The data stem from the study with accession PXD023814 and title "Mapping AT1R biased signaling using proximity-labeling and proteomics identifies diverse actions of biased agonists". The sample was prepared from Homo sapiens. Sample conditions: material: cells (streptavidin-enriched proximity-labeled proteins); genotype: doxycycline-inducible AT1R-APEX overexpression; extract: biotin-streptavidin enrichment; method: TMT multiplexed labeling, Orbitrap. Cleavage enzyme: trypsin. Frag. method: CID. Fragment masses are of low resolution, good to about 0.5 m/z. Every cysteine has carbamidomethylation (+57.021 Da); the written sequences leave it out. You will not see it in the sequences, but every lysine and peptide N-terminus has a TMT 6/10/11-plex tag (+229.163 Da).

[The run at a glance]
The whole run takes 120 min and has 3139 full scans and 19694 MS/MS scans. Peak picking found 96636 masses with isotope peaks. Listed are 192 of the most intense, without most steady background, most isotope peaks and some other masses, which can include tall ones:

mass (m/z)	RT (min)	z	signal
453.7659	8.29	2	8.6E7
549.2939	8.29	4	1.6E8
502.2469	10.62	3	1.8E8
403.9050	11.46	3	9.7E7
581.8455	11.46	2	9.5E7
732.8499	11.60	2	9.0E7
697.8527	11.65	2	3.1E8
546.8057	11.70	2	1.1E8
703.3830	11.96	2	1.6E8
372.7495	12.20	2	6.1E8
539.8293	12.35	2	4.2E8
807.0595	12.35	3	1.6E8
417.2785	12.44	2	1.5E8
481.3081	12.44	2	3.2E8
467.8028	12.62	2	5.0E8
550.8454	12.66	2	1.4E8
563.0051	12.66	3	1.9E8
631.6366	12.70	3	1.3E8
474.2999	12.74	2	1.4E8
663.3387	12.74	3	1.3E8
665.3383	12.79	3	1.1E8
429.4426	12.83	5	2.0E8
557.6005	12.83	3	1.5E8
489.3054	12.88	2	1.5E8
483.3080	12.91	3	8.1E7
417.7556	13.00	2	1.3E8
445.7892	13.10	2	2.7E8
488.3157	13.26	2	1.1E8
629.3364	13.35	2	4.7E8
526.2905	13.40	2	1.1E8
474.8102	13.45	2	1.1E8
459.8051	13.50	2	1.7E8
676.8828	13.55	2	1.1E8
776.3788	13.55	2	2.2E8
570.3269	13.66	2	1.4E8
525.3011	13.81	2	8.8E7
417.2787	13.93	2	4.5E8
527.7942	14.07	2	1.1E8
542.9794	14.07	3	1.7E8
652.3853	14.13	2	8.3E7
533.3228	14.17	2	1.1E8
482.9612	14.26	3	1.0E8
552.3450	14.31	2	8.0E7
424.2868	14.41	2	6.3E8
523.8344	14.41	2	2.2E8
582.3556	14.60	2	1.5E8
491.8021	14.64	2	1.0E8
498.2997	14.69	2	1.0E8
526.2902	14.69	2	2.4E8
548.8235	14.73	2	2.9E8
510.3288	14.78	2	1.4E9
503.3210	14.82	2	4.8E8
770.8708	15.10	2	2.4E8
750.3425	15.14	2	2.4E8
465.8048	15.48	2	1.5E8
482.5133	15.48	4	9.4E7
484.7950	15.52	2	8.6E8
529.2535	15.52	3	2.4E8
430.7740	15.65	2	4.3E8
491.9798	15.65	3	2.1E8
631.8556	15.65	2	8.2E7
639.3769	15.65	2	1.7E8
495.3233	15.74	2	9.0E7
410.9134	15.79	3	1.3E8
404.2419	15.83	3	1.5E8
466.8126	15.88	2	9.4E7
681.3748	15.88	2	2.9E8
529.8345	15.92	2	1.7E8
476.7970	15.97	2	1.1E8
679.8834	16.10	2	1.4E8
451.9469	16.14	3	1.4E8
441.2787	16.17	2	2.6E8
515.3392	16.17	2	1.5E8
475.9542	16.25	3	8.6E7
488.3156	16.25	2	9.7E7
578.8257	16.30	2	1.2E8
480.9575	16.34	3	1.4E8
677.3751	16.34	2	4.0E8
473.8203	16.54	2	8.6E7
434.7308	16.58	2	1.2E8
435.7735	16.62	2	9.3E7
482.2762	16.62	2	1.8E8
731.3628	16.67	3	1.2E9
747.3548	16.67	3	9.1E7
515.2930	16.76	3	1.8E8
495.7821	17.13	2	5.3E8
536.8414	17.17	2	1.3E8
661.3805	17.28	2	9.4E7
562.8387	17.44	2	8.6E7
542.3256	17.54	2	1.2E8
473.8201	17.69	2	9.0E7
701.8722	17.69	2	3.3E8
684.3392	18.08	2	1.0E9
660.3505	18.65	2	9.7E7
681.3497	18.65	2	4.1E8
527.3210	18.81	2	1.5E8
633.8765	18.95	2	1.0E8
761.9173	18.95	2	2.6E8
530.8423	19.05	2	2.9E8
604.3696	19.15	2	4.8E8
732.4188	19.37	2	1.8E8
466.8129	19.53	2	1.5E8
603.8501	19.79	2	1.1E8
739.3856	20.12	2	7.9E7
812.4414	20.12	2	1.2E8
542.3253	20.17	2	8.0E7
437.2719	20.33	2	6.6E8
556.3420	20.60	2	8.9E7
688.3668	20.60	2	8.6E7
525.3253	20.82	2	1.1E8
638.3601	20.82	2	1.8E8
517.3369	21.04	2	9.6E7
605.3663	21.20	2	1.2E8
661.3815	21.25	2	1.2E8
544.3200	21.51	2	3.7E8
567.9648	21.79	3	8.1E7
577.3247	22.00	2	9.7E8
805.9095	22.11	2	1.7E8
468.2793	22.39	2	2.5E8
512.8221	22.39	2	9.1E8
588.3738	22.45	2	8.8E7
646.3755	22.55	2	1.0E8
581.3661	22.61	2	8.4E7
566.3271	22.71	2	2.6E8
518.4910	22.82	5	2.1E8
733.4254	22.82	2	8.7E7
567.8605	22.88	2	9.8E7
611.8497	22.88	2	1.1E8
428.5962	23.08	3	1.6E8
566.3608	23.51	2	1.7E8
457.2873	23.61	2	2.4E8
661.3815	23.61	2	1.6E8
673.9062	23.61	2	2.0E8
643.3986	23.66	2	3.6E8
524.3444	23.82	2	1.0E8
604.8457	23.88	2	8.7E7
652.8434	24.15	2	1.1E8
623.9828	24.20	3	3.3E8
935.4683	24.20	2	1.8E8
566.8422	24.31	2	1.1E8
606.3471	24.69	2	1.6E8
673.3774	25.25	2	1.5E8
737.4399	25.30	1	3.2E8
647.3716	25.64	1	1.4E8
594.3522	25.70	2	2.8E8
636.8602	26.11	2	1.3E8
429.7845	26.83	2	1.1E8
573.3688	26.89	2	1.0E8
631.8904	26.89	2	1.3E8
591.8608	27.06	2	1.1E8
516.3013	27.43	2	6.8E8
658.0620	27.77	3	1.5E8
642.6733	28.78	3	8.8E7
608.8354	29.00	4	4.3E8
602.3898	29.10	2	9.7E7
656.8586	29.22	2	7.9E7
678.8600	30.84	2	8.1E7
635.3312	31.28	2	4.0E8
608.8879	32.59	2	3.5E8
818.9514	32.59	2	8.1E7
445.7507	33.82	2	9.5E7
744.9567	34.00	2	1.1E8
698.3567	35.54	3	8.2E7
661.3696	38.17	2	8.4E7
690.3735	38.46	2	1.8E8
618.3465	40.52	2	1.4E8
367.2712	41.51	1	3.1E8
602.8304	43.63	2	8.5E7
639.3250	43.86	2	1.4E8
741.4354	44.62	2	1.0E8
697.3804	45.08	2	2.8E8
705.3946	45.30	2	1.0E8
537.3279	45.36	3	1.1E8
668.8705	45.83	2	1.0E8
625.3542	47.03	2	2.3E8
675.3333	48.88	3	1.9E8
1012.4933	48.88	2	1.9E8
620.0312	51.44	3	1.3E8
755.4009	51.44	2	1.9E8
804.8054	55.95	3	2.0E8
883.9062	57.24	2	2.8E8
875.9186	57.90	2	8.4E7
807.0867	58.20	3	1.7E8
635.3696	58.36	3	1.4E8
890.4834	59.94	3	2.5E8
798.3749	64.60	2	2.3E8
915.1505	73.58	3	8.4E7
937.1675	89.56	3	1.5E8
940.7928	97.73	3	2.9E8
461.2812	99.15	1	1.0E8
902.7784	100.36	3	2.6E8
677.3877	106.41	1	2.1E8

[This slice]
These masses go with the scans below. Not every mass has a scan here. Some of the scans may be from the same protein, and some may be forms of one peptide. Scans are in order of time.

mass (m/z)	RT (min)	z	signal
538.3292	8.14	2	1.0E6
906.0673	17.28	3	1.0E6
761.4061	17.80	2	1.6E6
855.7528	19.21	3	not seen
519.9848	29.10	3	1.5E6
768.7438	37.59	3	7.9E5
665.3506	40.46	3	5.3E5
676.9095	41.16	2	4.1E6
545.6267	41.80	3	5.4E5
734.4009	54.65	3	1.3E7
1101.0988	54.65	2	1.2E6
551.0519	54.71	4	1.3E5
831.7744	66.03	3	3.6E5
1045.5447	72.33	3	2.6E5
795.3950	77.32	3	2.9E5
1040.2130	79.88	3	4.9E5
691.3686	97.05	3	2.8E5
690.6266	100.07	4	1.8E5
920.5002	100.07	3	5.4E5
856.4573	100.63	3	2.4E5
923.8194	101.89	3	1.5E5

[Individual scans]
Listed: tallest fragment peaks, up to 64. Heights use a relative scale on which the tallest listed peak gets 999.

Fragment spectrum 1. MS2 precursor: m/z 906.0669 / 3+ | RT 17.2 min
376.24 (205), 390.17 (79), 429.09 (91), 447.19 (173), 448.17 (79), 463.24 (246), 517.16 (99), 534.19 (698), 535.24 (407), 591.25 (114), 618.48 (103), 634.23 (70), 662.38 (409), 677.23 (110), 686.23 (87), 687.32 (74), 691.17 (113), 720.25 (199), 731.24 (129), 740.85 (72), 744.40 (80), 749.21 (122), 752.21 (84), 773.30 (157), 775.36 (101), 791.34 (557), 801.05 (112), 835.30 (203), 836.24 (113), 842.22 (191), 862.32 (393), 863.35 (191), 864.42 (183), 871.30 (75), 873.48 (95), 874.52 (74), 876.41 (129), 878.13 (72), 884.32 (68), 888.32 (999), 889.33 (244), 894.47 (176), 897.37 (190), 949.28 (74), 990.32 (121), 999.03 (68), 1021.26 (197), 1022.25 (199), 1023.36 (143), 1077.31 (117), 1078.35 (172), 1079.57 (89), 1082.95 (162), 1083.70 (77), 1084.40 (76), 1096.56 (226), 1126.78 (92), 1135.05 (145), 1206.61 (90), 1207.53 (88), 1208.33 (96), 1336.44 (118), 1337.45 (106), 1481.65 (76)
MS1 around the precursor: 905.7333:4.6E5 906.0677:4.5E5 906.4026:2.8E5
Annotated peaks: 390.17 -> y3+ | 447.19 -> y4+ | 534.19 -> y5+ | 720.25 -> y7+ | 835.30 -> y8+ | 1021.26 -> y10+ | 662.38 -> y13++ | 691.17 -> y14++ | 884.32 -> y17++ | 634.23 -> b4+ | 749.21 -> b5+ | 862.32 -> b6+ | 949.28 -> b7+ | 1077.31 -> b8+ | 876.41 -> b15++ | 1135.05 -> b20++ | 429.09 -> y4-H2O+ | 517.16 -> y5-NH3+ | 731.24 -> b5-H2O+ or b12-H2O++ | 836.24 -> y8+ isotope | 863.35 -> b6+ isotope
Likeliest peptide: GTMDDISQEEGSSQGEDSVSGSQR via the M+1 peak
Est. probability: 80%
Competing matches: GTMDDISQ(deam)EEGSSQGEDSVSGSQR, 5%
Source protein: Structural maintenance of chromosomes protein 1A (SMC1A, Q14683)

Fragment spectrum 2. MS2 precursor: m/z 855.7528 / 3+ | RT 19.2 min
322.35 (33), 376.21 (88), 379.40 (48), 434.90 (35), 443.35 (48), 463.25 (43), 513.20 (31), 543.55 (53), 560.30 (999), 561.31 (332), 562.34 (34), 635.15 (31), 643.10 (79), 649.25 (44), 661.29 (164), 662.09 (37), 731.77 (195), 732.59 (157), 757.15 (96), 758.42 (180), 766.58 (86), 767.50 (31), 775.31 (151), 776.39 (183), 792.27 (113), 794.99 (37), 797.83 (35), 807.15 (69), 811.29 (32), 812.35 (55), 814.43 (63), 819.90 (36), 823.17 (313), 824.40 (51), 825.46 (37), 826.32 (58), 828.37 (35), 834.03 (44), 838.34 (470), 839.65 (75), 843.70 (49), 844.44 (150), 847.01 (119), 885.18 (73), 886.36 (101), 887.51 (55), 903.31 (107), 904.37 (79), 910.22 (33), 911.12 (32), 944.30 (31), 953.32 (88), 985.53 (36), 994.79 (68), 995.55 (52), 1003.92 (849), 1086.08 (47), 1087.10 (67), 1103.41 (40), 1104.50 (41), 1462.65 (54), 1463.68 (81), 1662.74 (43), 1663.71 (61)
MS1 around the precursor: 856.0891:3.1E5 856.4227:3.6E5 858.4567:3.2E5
Annotated peaks: 376.21 -> y1+ | 463.25 -> y2+ | 560.30 -> y3+ | 661.29 -> y4+ | 775.31 -> y5+ | 903.31 -> y6+ | 1103.41 -> y8+ | 828.37 -> y13++ | 649.25 -> b4+ | 910.22 -> b7+ | 1462.65 -> b12+ | 731.77 -> b12++ | 1662.74 -> b14+ | 953.32 -> b16++ | 1003.92 -> b17++ | 886.36 -> y6-NH3+ | 1463.68 -> y11-H2O+ | 766.58 -> b13-H2O++ or b13-NH3++ | 776.39 -> y12-NH3++ or y12-H2O++ | 823.17 -> b6+ or b14-H2O++ | 561.31 -> y3+ isotope | 662.09 -> y4+ isotope | 887.51 -> y6-NH3+ isotope | 904.37 -> y6+ isotope
Likeliest peptide: ASCTSSSSSTNYSIQNTPSK
Est. probability: 99%
Source protein: Granule associated Rac and RHOG effector protein 1 (GARRE1, O15063)

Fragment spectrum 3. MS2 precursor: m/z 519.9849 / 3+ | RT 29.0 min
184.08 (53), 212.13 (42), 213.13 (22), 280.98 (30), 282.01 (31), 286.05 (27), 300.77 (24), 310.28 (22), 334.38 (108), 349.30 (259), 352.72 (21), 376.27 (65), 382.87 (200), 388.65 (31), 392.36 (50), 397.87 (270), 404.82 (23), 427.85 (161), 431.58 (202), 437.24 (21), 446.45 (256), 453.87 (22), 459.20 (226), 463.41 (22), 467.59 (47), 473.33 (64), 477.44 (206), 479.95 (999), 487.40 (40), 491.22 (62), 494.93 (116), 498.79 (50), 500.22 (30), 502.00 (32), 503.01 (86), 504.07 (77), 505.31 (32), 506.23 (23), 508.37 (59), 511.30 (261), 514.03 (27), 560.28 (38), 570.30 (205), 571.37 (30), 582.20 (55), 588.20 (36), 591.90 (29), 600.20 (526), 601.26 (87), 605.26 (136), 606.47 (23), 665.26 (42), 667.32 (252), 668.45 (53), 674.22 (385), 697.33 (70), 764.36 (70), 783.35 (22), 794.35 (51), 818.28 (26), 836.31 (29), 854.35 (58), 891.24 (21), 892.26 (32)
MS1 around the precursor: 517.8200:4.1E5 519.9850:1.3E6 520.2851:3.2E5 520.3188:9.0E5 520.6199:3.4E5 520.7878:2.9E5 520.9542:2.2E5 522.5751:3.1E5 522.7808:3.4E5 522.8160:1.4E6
Annotated peaks: 376.27 -> y1+ | 473.33 -> y2+ | 570.30 -> y3+ | 667.32 -> y4+ | 334.38 -> y4++ | 764.36 -> y5+ | 382.87 -> y5++ | 431.58 -> y6++ | 479.95 -> y7++ | 600.20 -> b3+ | 697.33 -> b4+ | 349.30 -> b4++ | 794.35 -> b5+ | 397.87 -> b5++ | 446.45 -> b6++ | 494.93 -> b7++ | 459.20 -> a2+ | 571.37 -> y3+ isotope | 601.26 -> b3+ isotope | 668.45 -> y4+ isotope
Likeliest peptide: QELPPPPPPK
Est. probability: 99%
Source protein: Utrophin (UTRN, P46939)

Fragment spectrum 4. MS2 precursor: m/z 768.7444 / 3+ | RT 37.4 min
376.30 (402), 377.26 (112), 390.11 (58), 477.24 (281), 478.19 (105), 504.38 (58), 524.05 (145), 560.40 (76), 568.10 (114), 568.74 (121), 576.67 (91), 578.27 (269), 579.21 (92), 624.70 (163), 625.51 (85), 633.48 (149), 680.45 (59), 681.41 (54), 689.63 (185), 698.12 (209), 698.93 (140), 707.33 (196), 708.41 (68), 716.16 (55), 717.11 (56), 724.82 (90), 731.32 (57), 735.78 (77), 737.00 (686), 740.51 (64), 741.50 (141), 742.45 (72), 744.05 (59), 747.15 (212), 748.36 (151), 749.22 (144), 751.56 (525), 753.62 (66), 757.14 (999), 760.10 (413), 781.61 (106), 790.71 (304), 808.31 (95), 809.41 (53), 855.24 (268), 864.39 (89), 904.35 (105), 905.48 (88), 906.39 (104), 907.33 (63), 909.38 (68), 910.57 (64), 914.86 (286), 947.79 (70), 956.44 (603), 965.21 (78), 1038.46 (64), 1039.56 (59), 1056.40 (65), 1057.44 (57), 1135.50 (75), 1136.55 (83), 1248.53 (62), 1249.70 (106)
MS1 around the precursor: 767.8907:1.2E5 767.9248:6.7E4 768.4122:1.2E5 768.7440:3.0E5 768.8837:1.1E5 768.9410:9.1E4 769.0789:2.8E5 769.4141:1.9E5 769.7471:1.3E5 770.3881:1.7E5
Annotated peaks: 376.30 -> y1+ | 477.24 -> y2+ | 578.27 -> y3+ | 707.33 -> y4+ | 808.31 -> y5+ | 909.38 -> y6+ | 1056.40 -> y7+ | 906.39 -> b7+ | 1135.50 -> b10+ | 568.74 -> b10++ | 1248.53 -> b11+ | 624.70 -> b11++ | 864.39 -> b15++ | 914.86 -> b16++ | 965.21 -> b17++ | 1038.46 -> y7-H2O+ | 790.71 -> b14-H2O++ | 377.26 -> y1+ isotope | 478.19 -> y2+ isotope | 579.21 -> y3+ isotope | 708.41 -> y4+ isotope | 809.41 -> y5+ isotope | 907.33 -> b7+ isotope
Likeliest peptide: ATQFTGATGAIM(ox)TTETTK
Est. probability: 99%
Source protein: Desmoglein-2 (DSG2, Q14126)

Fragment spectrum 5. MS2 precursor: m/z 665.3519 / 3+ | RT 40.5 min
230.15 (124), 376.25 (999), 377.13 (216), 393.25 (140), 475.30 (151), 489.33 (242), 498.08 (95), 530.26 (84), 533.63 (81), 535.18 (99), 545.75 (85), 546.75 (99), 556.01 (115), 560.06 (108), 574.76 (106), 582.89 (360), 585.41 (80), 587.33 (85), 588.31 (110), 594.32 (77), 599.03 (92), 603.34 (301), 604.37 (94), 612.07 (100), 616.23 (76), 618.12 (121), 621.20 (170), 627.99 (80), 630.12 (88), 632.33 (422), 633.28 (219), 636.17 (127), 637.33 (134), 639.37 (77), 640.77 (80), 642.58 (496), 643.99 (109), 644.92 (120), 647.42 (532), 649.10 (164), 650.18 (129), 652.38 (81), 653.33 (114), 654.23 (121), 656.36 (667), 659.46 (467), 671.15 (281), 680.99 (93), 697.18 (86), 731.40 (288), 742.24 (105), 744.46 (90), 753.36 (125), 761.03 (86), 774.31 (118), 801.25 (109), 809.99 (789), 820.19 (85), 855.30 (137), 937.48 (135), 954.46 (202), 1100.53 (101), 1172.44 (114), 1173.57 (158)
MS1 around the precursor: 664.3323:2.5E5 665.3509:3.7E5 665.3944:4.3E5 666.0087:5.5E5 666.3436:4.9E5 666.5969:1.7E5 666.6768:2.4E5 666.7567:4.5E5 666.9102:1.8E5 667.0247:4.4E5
Annotated peaks: 376.25 -> y1+ | 489.33 -> y2+ | 731.40 -> y4+ | 588.31 -> y8++ | 761.03 -> y11++ | 582.89 -> b8++ | 632.33 -> b9++ | 753.36 -> b11++ | 809.99 -> b12++ | 744.46 -> b11-H2O++ | 603.34 -> y3+ or b3+ | 659.46 -> prec-H2O+++
Likeliest peptide: FPEGCTNEVQNIK
Est. probability: 99%
Source protein: Protein smoothened (SMO, Q99835)

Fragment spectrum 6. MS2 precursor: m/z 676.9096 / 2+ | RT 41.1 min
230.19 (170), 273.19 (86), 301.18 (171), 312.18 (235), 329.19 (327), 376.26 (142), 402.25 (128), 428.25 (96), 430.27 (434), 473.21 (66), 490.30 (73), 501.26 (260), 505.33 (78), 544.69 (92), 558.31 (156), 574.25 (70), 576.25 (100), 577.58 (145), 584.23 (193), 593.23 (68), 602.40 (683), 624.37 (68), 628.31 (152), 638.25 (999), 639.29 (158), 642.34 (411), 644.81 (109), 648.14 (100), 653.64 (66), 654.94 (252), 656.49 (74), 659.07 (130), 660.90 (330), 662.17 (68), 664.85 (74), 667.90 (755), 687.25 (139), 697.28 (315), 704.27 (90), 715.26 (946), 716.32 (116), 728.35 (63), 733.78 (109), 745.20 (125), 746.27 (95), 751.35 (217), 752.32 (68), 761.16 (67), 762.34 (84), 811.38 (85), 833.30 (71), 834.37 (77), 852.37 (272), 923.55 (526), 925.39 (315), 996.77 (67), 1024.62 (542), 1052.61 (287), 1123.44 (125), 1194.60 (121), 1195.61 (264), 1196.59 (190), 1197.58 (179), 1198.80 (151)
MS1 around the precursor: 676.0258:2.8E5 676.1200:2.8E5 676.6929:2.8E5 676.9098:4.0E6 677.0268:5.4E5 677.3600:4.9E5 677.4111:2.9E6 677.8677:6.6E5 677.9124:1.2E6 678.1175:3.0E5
Annotated peaks: 329.19 -> y3+ | 428.25 -> y4+ | 638.25 -> y6+ | 751.35 -> y7+ | 376.26 -> y7++ | 852.37 -> y8+ | 923.55 -> y9+ | 1052.61 -> y10+ | 301.18 -> b1+ | 430.27 -> b2+ | 501.26 -> b3+ | 602.40 -> b4+ | 715.26 -> b5+ | 925.39 -> b7+ | 1024.62 -> b8+ | 312.18 -> y3-NH3+ | 834.37 -> y8-H2O+ | 584.23 -> b4-H2O+ | 273.19 -> a1+ | 402.25 -> a2+ | 473.21 -> a3+ | 574.25 -> a4+ | 667.90 -> prec-H2O++ | 639.29 -> y6+ isotope | 716.32 -> b5+ isotope | 752.32 -> y7+ isotope
Likeliest peptide: AEATIPLVPGR
Est. probability: 99%
Source protein: NEDD4 family-interacting protein 1 (NDFIP1, Q9BT67)

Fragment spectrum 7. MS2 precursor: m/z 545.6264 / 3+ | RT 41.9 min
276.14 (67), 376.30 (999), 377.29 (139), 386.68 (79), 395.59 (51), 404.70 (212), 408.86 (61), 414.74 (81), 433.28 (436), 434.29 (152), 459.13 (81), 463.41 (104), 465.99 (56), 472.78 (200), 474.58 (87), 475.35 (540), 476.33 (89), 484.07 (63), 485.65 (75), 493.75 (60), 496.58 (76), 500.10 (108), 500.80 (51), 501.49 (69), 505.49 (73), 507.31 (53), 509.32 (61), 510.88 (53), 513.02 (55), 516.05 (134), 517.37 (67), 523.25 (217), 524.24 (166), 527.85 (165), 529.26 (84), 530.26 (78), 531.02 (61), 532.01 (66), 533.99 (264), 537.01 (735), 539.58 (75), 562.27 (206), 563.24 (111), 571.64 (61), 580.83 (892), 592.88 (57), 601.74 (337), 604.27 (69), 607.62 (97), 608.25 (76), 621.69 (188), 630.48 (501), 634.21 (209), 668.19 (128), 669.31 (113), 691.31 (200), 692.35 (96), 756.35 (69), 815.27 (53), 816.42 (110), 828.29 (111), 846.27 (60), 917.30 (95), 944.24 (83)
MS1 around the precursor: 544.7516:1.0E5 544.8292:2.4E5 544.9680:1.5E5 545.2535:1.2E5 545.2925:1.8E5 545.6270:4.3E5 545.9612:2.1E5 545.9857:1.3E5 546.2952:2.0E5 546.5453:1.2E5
Annotated peaks: 376.30 -> y1+ | 475.35 -> y2+ | 604.27 -> y3+ | 501.49 -> y7++ | 634.21 -> b3+ | 846.27 -> b5+ | 917.30 -> b6+ | 459.13 -> b6++ | 580.83 -> b8++ | 630.48 -> b9++ | 414.74 -> b5-H2O++ | 377.29 -> y1+ isotope | 476.33 -> y2+ isotope
Likeliest peptide: LCMPDANEVK
Est. probability: 99%
Source protein: Inositol polyphosphate 5-phosphatase OCRL (OCRL, Q01968)

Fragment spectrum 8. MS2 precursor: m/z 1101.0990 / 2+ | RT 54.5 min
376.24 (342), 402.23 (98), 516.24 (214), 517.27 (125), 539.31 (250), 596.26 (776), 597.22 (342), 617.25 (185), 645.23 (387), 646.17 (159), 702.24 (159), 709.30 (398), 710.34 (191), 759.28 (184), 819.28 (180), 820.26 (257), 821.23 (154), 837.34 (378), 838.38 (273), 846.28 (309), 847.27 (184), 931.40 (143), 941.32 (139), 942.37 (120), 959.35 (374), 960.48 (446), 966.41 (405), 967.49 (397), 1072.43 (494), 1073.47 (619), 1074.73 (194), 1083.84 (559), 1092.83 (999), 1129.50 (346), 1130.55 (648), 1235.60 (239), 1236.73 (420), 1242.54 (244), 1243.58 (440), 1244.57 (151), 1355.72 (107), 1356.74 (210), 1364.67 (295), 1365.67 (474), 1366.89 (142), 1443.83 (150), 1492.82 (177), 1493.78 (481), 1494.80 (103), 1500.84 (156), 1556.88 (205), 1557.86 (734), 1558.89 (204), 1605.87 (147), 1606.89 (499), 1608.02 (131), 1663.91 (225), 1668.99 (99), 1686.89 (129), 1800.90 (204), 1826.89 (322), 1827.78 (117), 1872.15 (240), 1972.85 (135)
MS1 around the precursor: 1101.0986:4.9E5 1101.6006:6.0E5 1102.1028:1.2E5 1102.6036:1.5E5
Annotated peaks: 376.24 -> y1+ | 539.31 -> y2+ | 596.26 -> y3+ | 709.30 -> y4+ | 837.34 -> y5+ | 966.41 -> y6+ | 1129.50 -> y7+ | 1242.54 -> y8+ | 1355.72 -> y9+ | 1556.88 -> y12+ | 402.23 -> b2+ | 516.24 -> b3+ | 645.23 -> b4+ | 702.24 -> b5+ | 759.28 -> b6+ | 846.28 -> b7+ | 959.35 -> b8+ | 1072.43 -> b9+ | 1235.60 -> b10+ | 1364.67 -> b11+ | 819.28 -> y5-H2O+ | 820.26 -> y5-NH3+ | 941.32 -> b8-H2O+ | 617.25 -> a4+ | 931.40 -> a8+ | 1092.83 -> prec-NH3++ | 597.22 -> y3+ isotope | 646.17 -> b4+ isotope | 710.34 -> y4+ isotope | 821.23 -> y5-NH3+ isotope | 847.27 -> b7+ isotope
Likeliest peptide: TANEGGSLLYEQLGYK
Est. probability: 99%
Source protein: Sodium-coupled neutral amino acid symporter 2 (SLC38A2, Q96QD8)

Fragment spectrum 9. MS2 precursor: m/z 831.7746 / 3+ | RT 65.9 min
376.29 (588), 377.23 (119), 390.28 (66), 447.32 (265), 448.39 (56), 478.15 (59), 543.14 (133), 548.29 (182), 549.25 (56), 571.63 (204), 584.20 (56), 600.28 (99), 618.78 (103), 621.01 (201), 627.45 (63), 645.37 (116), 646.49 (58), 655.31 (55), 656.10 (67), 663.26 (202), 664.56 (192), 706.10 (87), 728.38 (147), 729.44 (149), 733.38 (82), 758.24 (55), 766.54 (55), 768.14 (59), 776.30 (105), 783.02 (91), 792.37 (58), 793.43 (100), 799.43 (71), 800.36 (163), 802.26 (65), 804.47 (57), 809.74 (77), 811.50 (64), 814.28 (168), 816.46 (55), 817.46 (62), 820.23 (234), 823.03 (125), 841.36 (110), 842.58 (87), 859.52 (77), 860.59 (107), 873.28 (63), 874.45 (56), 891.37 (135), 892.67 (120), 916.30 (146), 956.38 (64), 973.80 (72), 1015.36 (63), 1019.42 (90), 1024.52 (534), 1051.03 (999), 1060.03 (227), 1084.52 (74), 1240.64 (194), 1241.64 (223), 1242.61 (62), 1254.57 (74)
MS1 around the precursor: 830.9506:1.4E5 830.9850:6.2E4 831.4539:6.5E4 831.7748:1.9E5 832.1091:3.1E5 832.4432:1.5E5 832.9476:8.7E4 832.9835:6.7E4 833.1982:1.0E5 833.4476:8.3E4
Annotated peaks: 376.29 -> y1+ | 447.32 -> y2+ | 548.29 -> y3+ | 663.26 -> y4+ | 776.30 -> y5+ | 891.37 -> y6+ | 1019.42 -> y7+ | 627.45 -> y9++ | 390.28 -> b1+ | 600.28 -> b3+ | 728.38 -> b4+ | 841.36 -> b5+ | 1084.52 -> b7+ | 1240.64 -> b9+ | 621.01 -> b9++ | 664.56 -> b10++ | 859.52 -> b13++ | 916.30 -> b14++ | 645.37 -> y4-H2O+ | 655.31 -> b10-H2O++ | 377.23 -> y1+ isotope | 448.39 -> y2+ isotope | 549.25 -> y3+ isotope | 646.49 -> y4-H2O+ isotope
Likeliest peptide: CPIQLNEGVSFQDLDTAK
Est. probability: 99%
Source protein: RAB7A-interacting MON1-CCZ1 complex subunit 1 (RIMOC1, A6NDU8)

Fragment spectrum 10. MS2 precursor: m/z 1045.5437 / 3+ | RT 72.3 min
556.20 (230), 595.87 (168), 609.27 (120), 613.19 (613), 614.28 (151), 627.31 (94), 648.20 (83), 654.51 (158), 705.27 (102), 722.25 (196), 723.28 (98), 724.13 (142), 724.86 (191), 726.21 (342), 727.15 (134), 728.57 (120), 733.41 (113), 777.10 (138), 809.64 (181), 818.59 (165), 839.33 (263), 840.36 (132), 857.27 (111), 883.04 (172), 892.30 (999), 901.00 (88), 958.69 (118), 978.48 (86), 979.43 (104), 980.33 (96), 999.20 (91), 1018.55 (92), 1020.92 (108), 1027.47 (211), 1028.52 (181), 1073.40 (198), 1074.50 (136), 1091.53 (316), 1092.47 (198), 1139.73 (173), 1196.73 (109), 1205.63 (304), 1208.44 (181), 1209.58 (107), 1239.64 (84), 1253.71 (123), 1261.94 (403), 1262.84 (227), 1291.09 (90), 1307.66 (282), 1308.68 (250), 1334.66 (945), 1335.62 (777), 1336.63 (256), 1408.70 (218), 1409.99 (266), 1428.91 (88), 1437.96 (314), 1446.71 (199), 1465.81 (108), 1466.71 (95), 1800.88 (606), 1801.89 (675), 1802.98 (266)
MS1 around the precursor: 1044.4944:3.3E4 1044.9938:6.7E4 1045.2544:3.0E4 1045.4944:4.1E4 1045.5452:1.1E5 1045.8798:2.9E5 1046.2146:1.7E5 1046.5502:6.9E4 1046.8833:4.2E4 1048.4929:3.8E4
Annotated peaks: 556.20 -> y5+ | 613.19 -> y6+ | 726.21 -> y7+ | 839.33 -> y8+ | 1334.66 -> y13+ | 627.31 -> b4+ | 1208.44 -> b9+ | 1307.66 -> b10+ | 1408.70 -> b11+ | 1465.81 -> b12+ | 1800.88 -> b15+ | 901.00 -> b15++ | 1261.94 -> b22++ | 1446.71 -> b26++ | 609.27 -> b4-H2O+ | 1027.47 -> b8-H2O+ | 818.59 -> b14-H2O++ | 614.28 -> y6+ isotope | 727.15 -> y7+ isotope | 1209.58 -> b9+ isotope | 1308.68 -> b10+ isotope | 1335.62 -> y13+ isotope | 1466.71 -> b12+ isotope | 1801.89 -> b15+ isotope
Likeliest peptide: NVIATETSYVTGSTM(ox)PPTTVILGPSQPQ
Est. probability: 90%
Source protein: Desmoglein-2 (DSG2, Q14126)

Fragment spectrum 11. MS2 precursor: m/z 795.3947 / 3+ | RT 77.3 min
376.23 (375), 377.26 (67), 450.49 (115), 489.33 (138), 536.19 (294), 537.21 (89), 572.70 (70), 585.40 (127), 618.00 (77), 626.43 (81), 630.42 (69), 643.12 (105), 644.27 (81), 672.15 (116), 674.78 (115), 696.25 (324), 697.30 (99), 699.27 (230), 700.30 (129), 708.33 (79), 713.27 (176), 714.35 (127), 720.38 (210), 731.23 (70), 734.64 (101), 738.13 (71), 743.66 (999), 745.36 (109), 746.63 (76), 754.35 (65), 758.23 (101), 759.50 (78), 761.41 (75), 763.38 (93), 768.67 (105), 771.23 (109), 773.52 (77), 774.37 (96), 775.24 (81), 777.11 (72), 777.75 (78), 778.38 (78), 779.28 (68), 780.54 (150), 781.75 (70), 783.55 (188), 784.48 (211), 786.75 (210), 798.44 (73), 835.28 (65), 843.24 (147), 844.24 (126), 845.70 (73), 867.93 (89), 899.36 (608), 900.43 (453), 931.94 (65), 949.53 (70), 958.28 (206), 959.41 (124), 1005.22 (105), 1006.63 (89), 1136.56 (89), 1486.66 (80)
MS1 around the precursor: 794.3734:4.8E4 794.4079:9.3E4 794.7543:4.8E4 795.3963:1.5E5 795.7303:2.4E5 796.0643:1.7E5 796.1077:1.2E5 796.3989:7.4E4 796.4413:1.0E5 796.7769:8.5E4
Annotated peaks: 376.23 -> y1+ | 536.19 -> y2+ | 696.25 -> y3+ | 843.24 -> y4+ | 958.28 -> y5+ | 572.70 -> y6++ | 630.42 -> y7++ | 743.66 -> y9++ | 585.40 -> b3+ | 699.27 -> b4+ | 798.44 -> b5+ | 899.36 -> b6+ | 771.23 -> b11++ | 377.26 -> y1+ isotope | 537.21 -> y2+ isotope | 697.30 -> y3+ isotope | 700.30 -> b4+ isotope | 959.41 -> y5+ isotope
Likeliest peptide: ELLNVTPEDWDFCCK
Est. probability: 99%
Source protein: 5'-nucleotidase domain-containing protein 1 (NT5DC1, Q5TFE4)

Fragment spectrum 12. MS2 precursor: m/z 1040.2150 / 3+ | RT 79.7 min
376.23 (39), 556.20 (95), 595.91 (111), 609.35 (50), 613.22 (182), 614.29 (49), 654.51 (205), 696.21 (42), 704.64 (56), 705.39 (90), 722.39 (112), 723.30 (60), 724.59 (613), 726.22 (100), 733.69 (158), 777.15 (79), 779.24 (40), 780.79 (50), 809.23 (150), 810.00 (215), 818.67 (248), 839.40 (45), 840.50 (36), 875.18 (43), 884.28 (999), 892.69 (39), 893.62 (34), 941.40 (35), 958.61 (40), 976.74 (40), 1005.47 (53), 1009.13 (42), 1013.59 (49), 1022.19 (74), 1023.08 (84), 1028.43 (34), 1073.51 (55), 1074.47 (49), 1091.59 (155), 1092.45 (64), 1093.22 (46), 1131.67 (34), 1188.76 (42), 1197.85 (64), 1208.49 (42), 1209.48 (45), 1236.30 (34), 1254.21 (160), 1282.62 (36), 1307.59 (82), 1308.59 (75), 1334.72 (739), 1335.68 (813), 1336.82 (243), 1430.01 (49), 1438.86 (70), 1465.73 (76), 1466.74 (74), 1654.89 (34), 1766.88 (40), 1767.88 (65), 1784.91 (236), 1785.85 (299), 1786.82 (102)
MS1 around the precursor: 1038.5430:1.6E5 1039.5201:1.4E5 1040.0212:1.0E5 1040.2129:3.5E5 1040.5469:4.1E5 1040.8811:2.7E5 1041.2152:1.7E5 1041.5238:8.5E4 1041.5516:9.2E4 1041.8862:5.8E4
Relative to scan 10, this peptide measures about 15.99 Da lighter. Recurring here: that scan's b9+, b10+, y5+, y6+, y7+ and y13+. Shifted by that mass: scan 10's b15+ to 1784.91.
Annotated peaks: 556.20 -> y5+ | 613.22 -> y6+ | 726.22 -> y7+ | 1334.72 -> y13+ | 958.61 -> b7+ | 1208.49 -> b9+ | 1307.59 -> b10+ | 654.51 -> b10++ | 1784.91 -> b15+ | 609.35 -> b4-H2O+ | 1766.88 -> b15-H2O+ | 1767.88 -> b15-NH3+ | 884.28 -> b15-H2O++ | 724.59 -> y14-H2O++ or b12-H2O++ | 614.29 -> y6+ isotope | 1308.59 -> b10+ isotope | 1785.85 -> b15+ isotope
Likeliest peptide: NVIATETSYVTGSTMPPTTVILGPSQPQ
Est. probability: 90%
Source protein: Desmoglein-2 (DSG2, Q14126)

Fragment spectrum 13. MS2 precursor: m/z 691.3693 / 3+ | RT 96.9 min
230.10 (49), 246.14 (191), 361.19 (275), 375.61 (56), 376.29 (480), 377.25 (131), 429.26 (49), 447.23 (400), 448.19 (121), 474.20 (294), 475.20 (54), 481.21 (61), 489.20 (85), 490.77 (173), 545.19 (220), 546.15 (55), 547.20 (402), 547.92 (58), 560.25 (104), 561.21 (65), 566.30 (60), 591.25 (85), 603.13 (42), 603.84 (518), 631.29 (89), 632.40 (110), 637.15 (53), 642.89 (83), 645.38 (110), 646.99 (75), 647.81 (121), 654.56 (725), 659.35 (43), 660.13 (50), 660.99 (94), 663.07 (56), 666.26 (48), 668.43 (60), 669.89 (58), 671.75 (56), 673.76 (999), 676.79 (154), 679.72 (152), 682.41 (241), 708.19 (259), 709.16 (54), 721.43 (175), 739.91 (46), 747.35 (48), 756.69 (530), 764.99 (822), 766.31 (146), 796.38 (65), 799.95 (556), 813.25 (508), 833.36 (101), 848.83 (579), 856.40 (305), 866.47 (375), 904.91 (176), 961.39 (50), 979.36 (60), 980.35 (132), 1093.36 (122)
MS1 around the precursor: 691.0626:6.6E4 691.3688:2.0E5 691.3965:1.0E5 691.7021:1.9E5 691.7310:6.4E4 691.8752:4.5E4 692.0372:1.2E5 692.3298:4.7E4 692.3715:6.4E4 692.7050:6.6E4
Annotated peaks: 246.14 -> y2+ | 361.19 -> y3+ | 474.20 -> y4+ | 545.19 -> y5+ | 708.19 -> y6+ | 866.47 -> y8+ | 979.36 -> y9+ | 547.20 -> y10++ | 833.36 -> b5+ | 980.35 -> b6+ | 1093.36 -> b7+ | 603.84 -> b8++ | 654.56 -> b9++ | 799.95 -> b12++ | 856.40 -> b13++ | 747.35 -> y7-H2O+ | 481.21 -> y9-H2O++ | 668.43 -> b4-H2O+ | 645.38 -> b9-H2O++ | 673.76 -> b10-H2O++ | 904.91 -> b14-H2O++ | 475.20 -> y4+ isotope | 546.15 -> y5+ isotope | 709.16 -> y6+ isotope
Likeliest peptide: EETPFFLLTGYALDAR
Est. probability: 99%
Source protein: Desmoglein-2 (DSG2, Q14126)

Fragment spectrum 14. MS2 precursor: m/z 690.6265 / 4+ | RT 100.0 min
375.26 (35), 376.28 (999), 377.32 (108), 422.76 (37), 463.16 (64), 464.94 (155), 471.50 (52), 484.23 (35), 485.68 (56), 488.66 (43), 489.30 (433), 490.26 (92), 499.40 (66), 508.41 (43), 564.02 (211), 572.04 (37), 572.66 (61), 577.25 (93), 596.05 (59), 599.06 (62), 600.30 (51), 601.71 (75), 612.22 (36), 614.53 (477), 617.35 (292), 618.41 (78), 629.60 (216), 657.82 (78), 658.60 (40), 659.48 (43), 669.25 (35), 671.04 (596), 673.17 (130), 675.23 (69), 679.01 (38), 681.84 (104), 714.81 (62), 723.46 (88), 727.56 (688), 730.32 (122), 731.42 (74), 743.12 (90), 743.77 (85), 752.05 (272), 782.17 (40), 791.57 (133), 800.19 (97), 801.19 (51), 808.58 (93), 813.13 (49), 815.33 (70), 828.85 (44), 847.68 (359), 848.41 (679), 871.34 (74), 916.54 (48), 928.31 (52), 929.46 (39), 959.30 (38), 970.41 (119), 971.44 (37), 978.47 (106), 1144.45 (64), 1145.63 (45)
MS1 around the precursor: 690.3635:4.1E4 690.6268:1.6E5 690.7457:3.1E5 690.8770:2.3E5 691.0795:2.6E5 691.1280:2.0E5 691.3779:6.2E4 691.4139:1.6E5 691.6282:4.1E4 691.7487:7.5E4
Annotated peaks: 376.28 -> y1+ | 463.16 -> y2+ | 577.25 -> y3+ | 723.46 -> y11++ | 752.05 -> y12++ | 808.58 -> y13++ | 916.54 -> y15++ | 815.33 -> b5+ | 464.94 -> b6++ | 629.60 -> b9++ | 657.82 -> b10++ | 978.47 -> b16++ | 743.12 -> y12-H2O++ | 848.41 -> b14-H2O++ | 377.32 -> y1+ isotope
Likeliest peptide: QTLDQLSEIGQDVGQLLDNSK
Est. probability: 99%
Source protein: Utrophin (UTRN, P46939)

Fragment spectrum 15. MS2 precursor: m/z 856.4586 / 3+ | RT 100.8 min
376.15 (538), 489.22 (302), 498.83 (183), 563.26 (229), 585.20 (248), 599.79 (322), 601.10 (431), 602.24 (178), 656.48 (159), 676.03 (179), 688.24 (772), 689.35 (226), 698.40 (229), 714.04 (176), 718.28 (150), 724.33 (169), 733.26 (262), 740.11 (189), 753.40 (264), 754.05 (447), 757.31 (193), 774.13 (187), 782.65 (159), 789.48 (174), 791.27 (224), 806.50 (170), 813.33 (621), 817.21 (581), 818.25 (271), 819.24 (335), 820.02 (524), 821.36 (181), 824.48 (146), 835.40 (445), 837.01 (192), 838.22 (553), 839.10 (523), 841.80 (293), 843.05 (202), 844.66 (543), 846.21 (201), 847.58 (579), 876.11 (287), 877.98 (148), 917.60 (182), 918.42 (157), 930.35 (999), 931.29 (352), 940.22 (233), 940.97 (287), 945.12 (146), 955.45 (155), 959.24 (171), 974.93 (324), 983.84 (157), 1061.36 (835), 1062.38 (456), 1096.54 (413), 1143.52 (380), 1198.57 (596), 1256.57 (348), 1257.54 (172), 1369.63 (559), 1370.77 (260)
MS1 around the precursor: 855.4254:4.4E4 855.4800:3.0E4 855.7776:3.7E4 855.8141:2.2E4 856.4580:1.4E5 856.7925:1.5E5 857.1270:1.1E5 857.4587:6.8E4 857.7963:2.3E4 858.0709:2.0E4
Annotated peaks: 601.10 -> y5+ | 688.24 -> y6+ | 817.21 -> y7+ | 930.35 -> y8+ | 1061.36 -> y9+ | 1198.57 -> y10+ | 599.79 -> y10++ | 656.48 -> y11++ | 821.36 -> y14++ | 877.98 -> y15++ | 585.20 -> b3+ | 698.40 -> b4+ | 813.33 -> b5+ | 1143.52 -> b8+ | 1256.57 -> b9+ | 1369.63 -> b10+ | 754.05 -> b11++ | 819.24 -> b12++ | 876.11 -> b13++ | 940.97 -> b14++ | 983.84 -> b15++ | 974.93 -> b15-H2O++ | 602.24 -> y5+ isotope | 689.35 -> y6+ isotope | 818.25 -> y7+ isotope | 931.29 -> y8+ isotope | 1062.38 -> y9+ isotope | 1257.54 -> b9+ isotope | 1370.77 -> b10+ isotope
Likeliest peptide: LLEIDNSELLHMLESPESLR
Est. probability: 99%
Source protein: Polyadenylate-binding protein 1 (PABPC1, P11940) (or a close relative)

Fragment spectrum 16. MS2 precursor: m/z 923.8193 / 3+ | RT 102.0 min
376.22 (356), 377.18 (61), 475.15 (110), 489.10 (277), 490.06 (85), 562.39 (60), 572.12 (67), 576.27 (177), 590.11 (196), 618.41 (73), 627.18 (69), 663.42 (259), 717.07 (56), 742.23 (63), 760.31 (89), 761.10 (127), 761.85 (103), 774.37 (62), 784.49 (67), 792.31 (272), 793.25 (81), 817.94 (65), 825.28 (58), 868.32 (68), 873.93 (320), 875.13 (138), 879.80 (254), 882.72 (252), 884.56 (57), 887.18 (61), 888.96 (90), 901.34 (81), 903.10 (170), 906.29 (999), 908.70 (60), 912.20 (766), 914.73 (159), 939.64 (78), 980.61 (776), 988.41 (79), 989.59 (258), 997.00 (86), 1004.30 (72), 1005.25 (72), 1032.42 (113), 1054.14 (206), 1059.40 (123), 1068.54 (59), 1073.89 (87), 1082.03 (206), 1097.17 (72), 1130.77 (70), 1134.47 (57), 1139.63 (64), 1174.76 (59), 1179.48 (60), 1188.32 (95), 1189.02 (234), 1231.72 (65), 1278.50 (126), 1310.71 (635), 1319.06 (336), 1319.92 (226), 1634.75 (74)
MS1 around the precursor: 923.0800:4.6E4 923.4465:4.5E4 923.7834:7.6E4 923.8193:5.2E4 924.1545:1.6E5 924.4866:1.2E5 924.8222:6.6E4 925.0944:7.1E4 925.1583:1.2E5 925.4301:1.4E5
Annotated peaks: 376.22 -> y1+ | 489.10 -> y2+ | 576.27 -> y3+ | 663.42 -> y4+ | 792.31 -> y5+ | 1032.42 -> b7+ | 1179.48 -> b8+ | 1278.50 -> b9+ | 761.10 -> b11++ | 1634.75 -> b12+ | 817.94 -> b12++ | 882.72 -> b13++ | 989.59 -> b15++ | 1054.14 -> b16++ | 774.37 -> y5-H2O+ | 988.41 -> y7-H2O+ | 1231.72 -> y9-NH3+ | 980.61 -> b15-H2O++ | 1004.30 -> a7+ | 377.18 -> y1+ isotope | 490.06 -> y2+ isotope | 793.25 -> y5+ isotope
Likeliest peptide: QLDQCSAFVNEIETIESSLK
Est. probability: 99%
Source protein: Utrophin (UTRN, P46939)

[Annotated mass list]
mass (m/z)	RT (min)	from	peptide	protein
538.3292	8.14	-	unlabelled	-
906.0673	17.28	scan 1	GTMDDISQEEGSSQGEDSVSGSQR via the M+1 peak (uncertain)	SMC1A
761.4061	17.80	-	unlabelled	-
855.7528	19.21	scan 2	ASCTSSSSSTNYSIQNTPSK	GARRE1
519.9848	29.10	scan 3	QELPPPPPPK	UTRN
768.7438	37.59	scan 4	ATQFTGATGAIM(ox)TTETTK	DSG2
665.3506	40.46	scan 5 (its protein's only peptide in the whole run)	FPEGCTNEVQNIK	SMO (rests on one peptide)
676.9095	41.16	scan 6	AEATIPLVPGR	NDFIP1
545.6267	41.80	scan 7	LCMPDANEVK	OCRL
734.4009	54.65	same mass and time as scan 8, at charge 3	TANEGGSLLYEQLGYK	SLC38A2
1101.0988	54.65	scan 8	TANEGGSLLYEQLGYK	SLC38A2
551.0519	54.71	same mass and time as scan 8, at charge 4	TANEGGSLLYEQLGYK	SLC38A2
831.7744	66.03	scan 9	CPIQLNEGVSFQDLDTAK	RIMOC1
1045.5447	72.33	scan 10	NVIATETSYVTGSTM(ox)PPTTVILGPSQPQ	DSG2
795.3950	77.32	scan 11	ELLNVTPEDWDFCCK	NT5DC1
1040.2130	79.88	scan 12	NVIATETSYVTGSTMPPTTVILGPSQPQ	DSG2
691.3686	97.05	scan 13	EETPFFLLTGYALDAR	DSG2
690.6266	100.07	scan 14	QTLDQLSEIGQDVGQLLDNSK	UTRN
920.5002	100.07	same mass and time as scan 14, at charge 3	QTLDQLSEIGQDVGQLLDNSK	UTRN
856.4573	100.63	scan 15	LLEIDNSELLHMLESPESLR	PABPC1 (or a close relative)
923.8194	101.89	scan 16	QLDQCSAFVNEIETIESSLK	UTRN

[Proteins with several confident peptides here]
- Scans 3, 14 and 16: 3 peptides of Utrophin (UTRN, P46939). These scans cover residues 585-605, 669-678 and 1055-1074 of its 3433 residues.
- Scans 4, 10, 12 and 13: 3 peptides of Desmoglein-2 (DSG2, Q14126). These scans cover residues 120-135, 729-746 and 932-959 of its 1118 residues.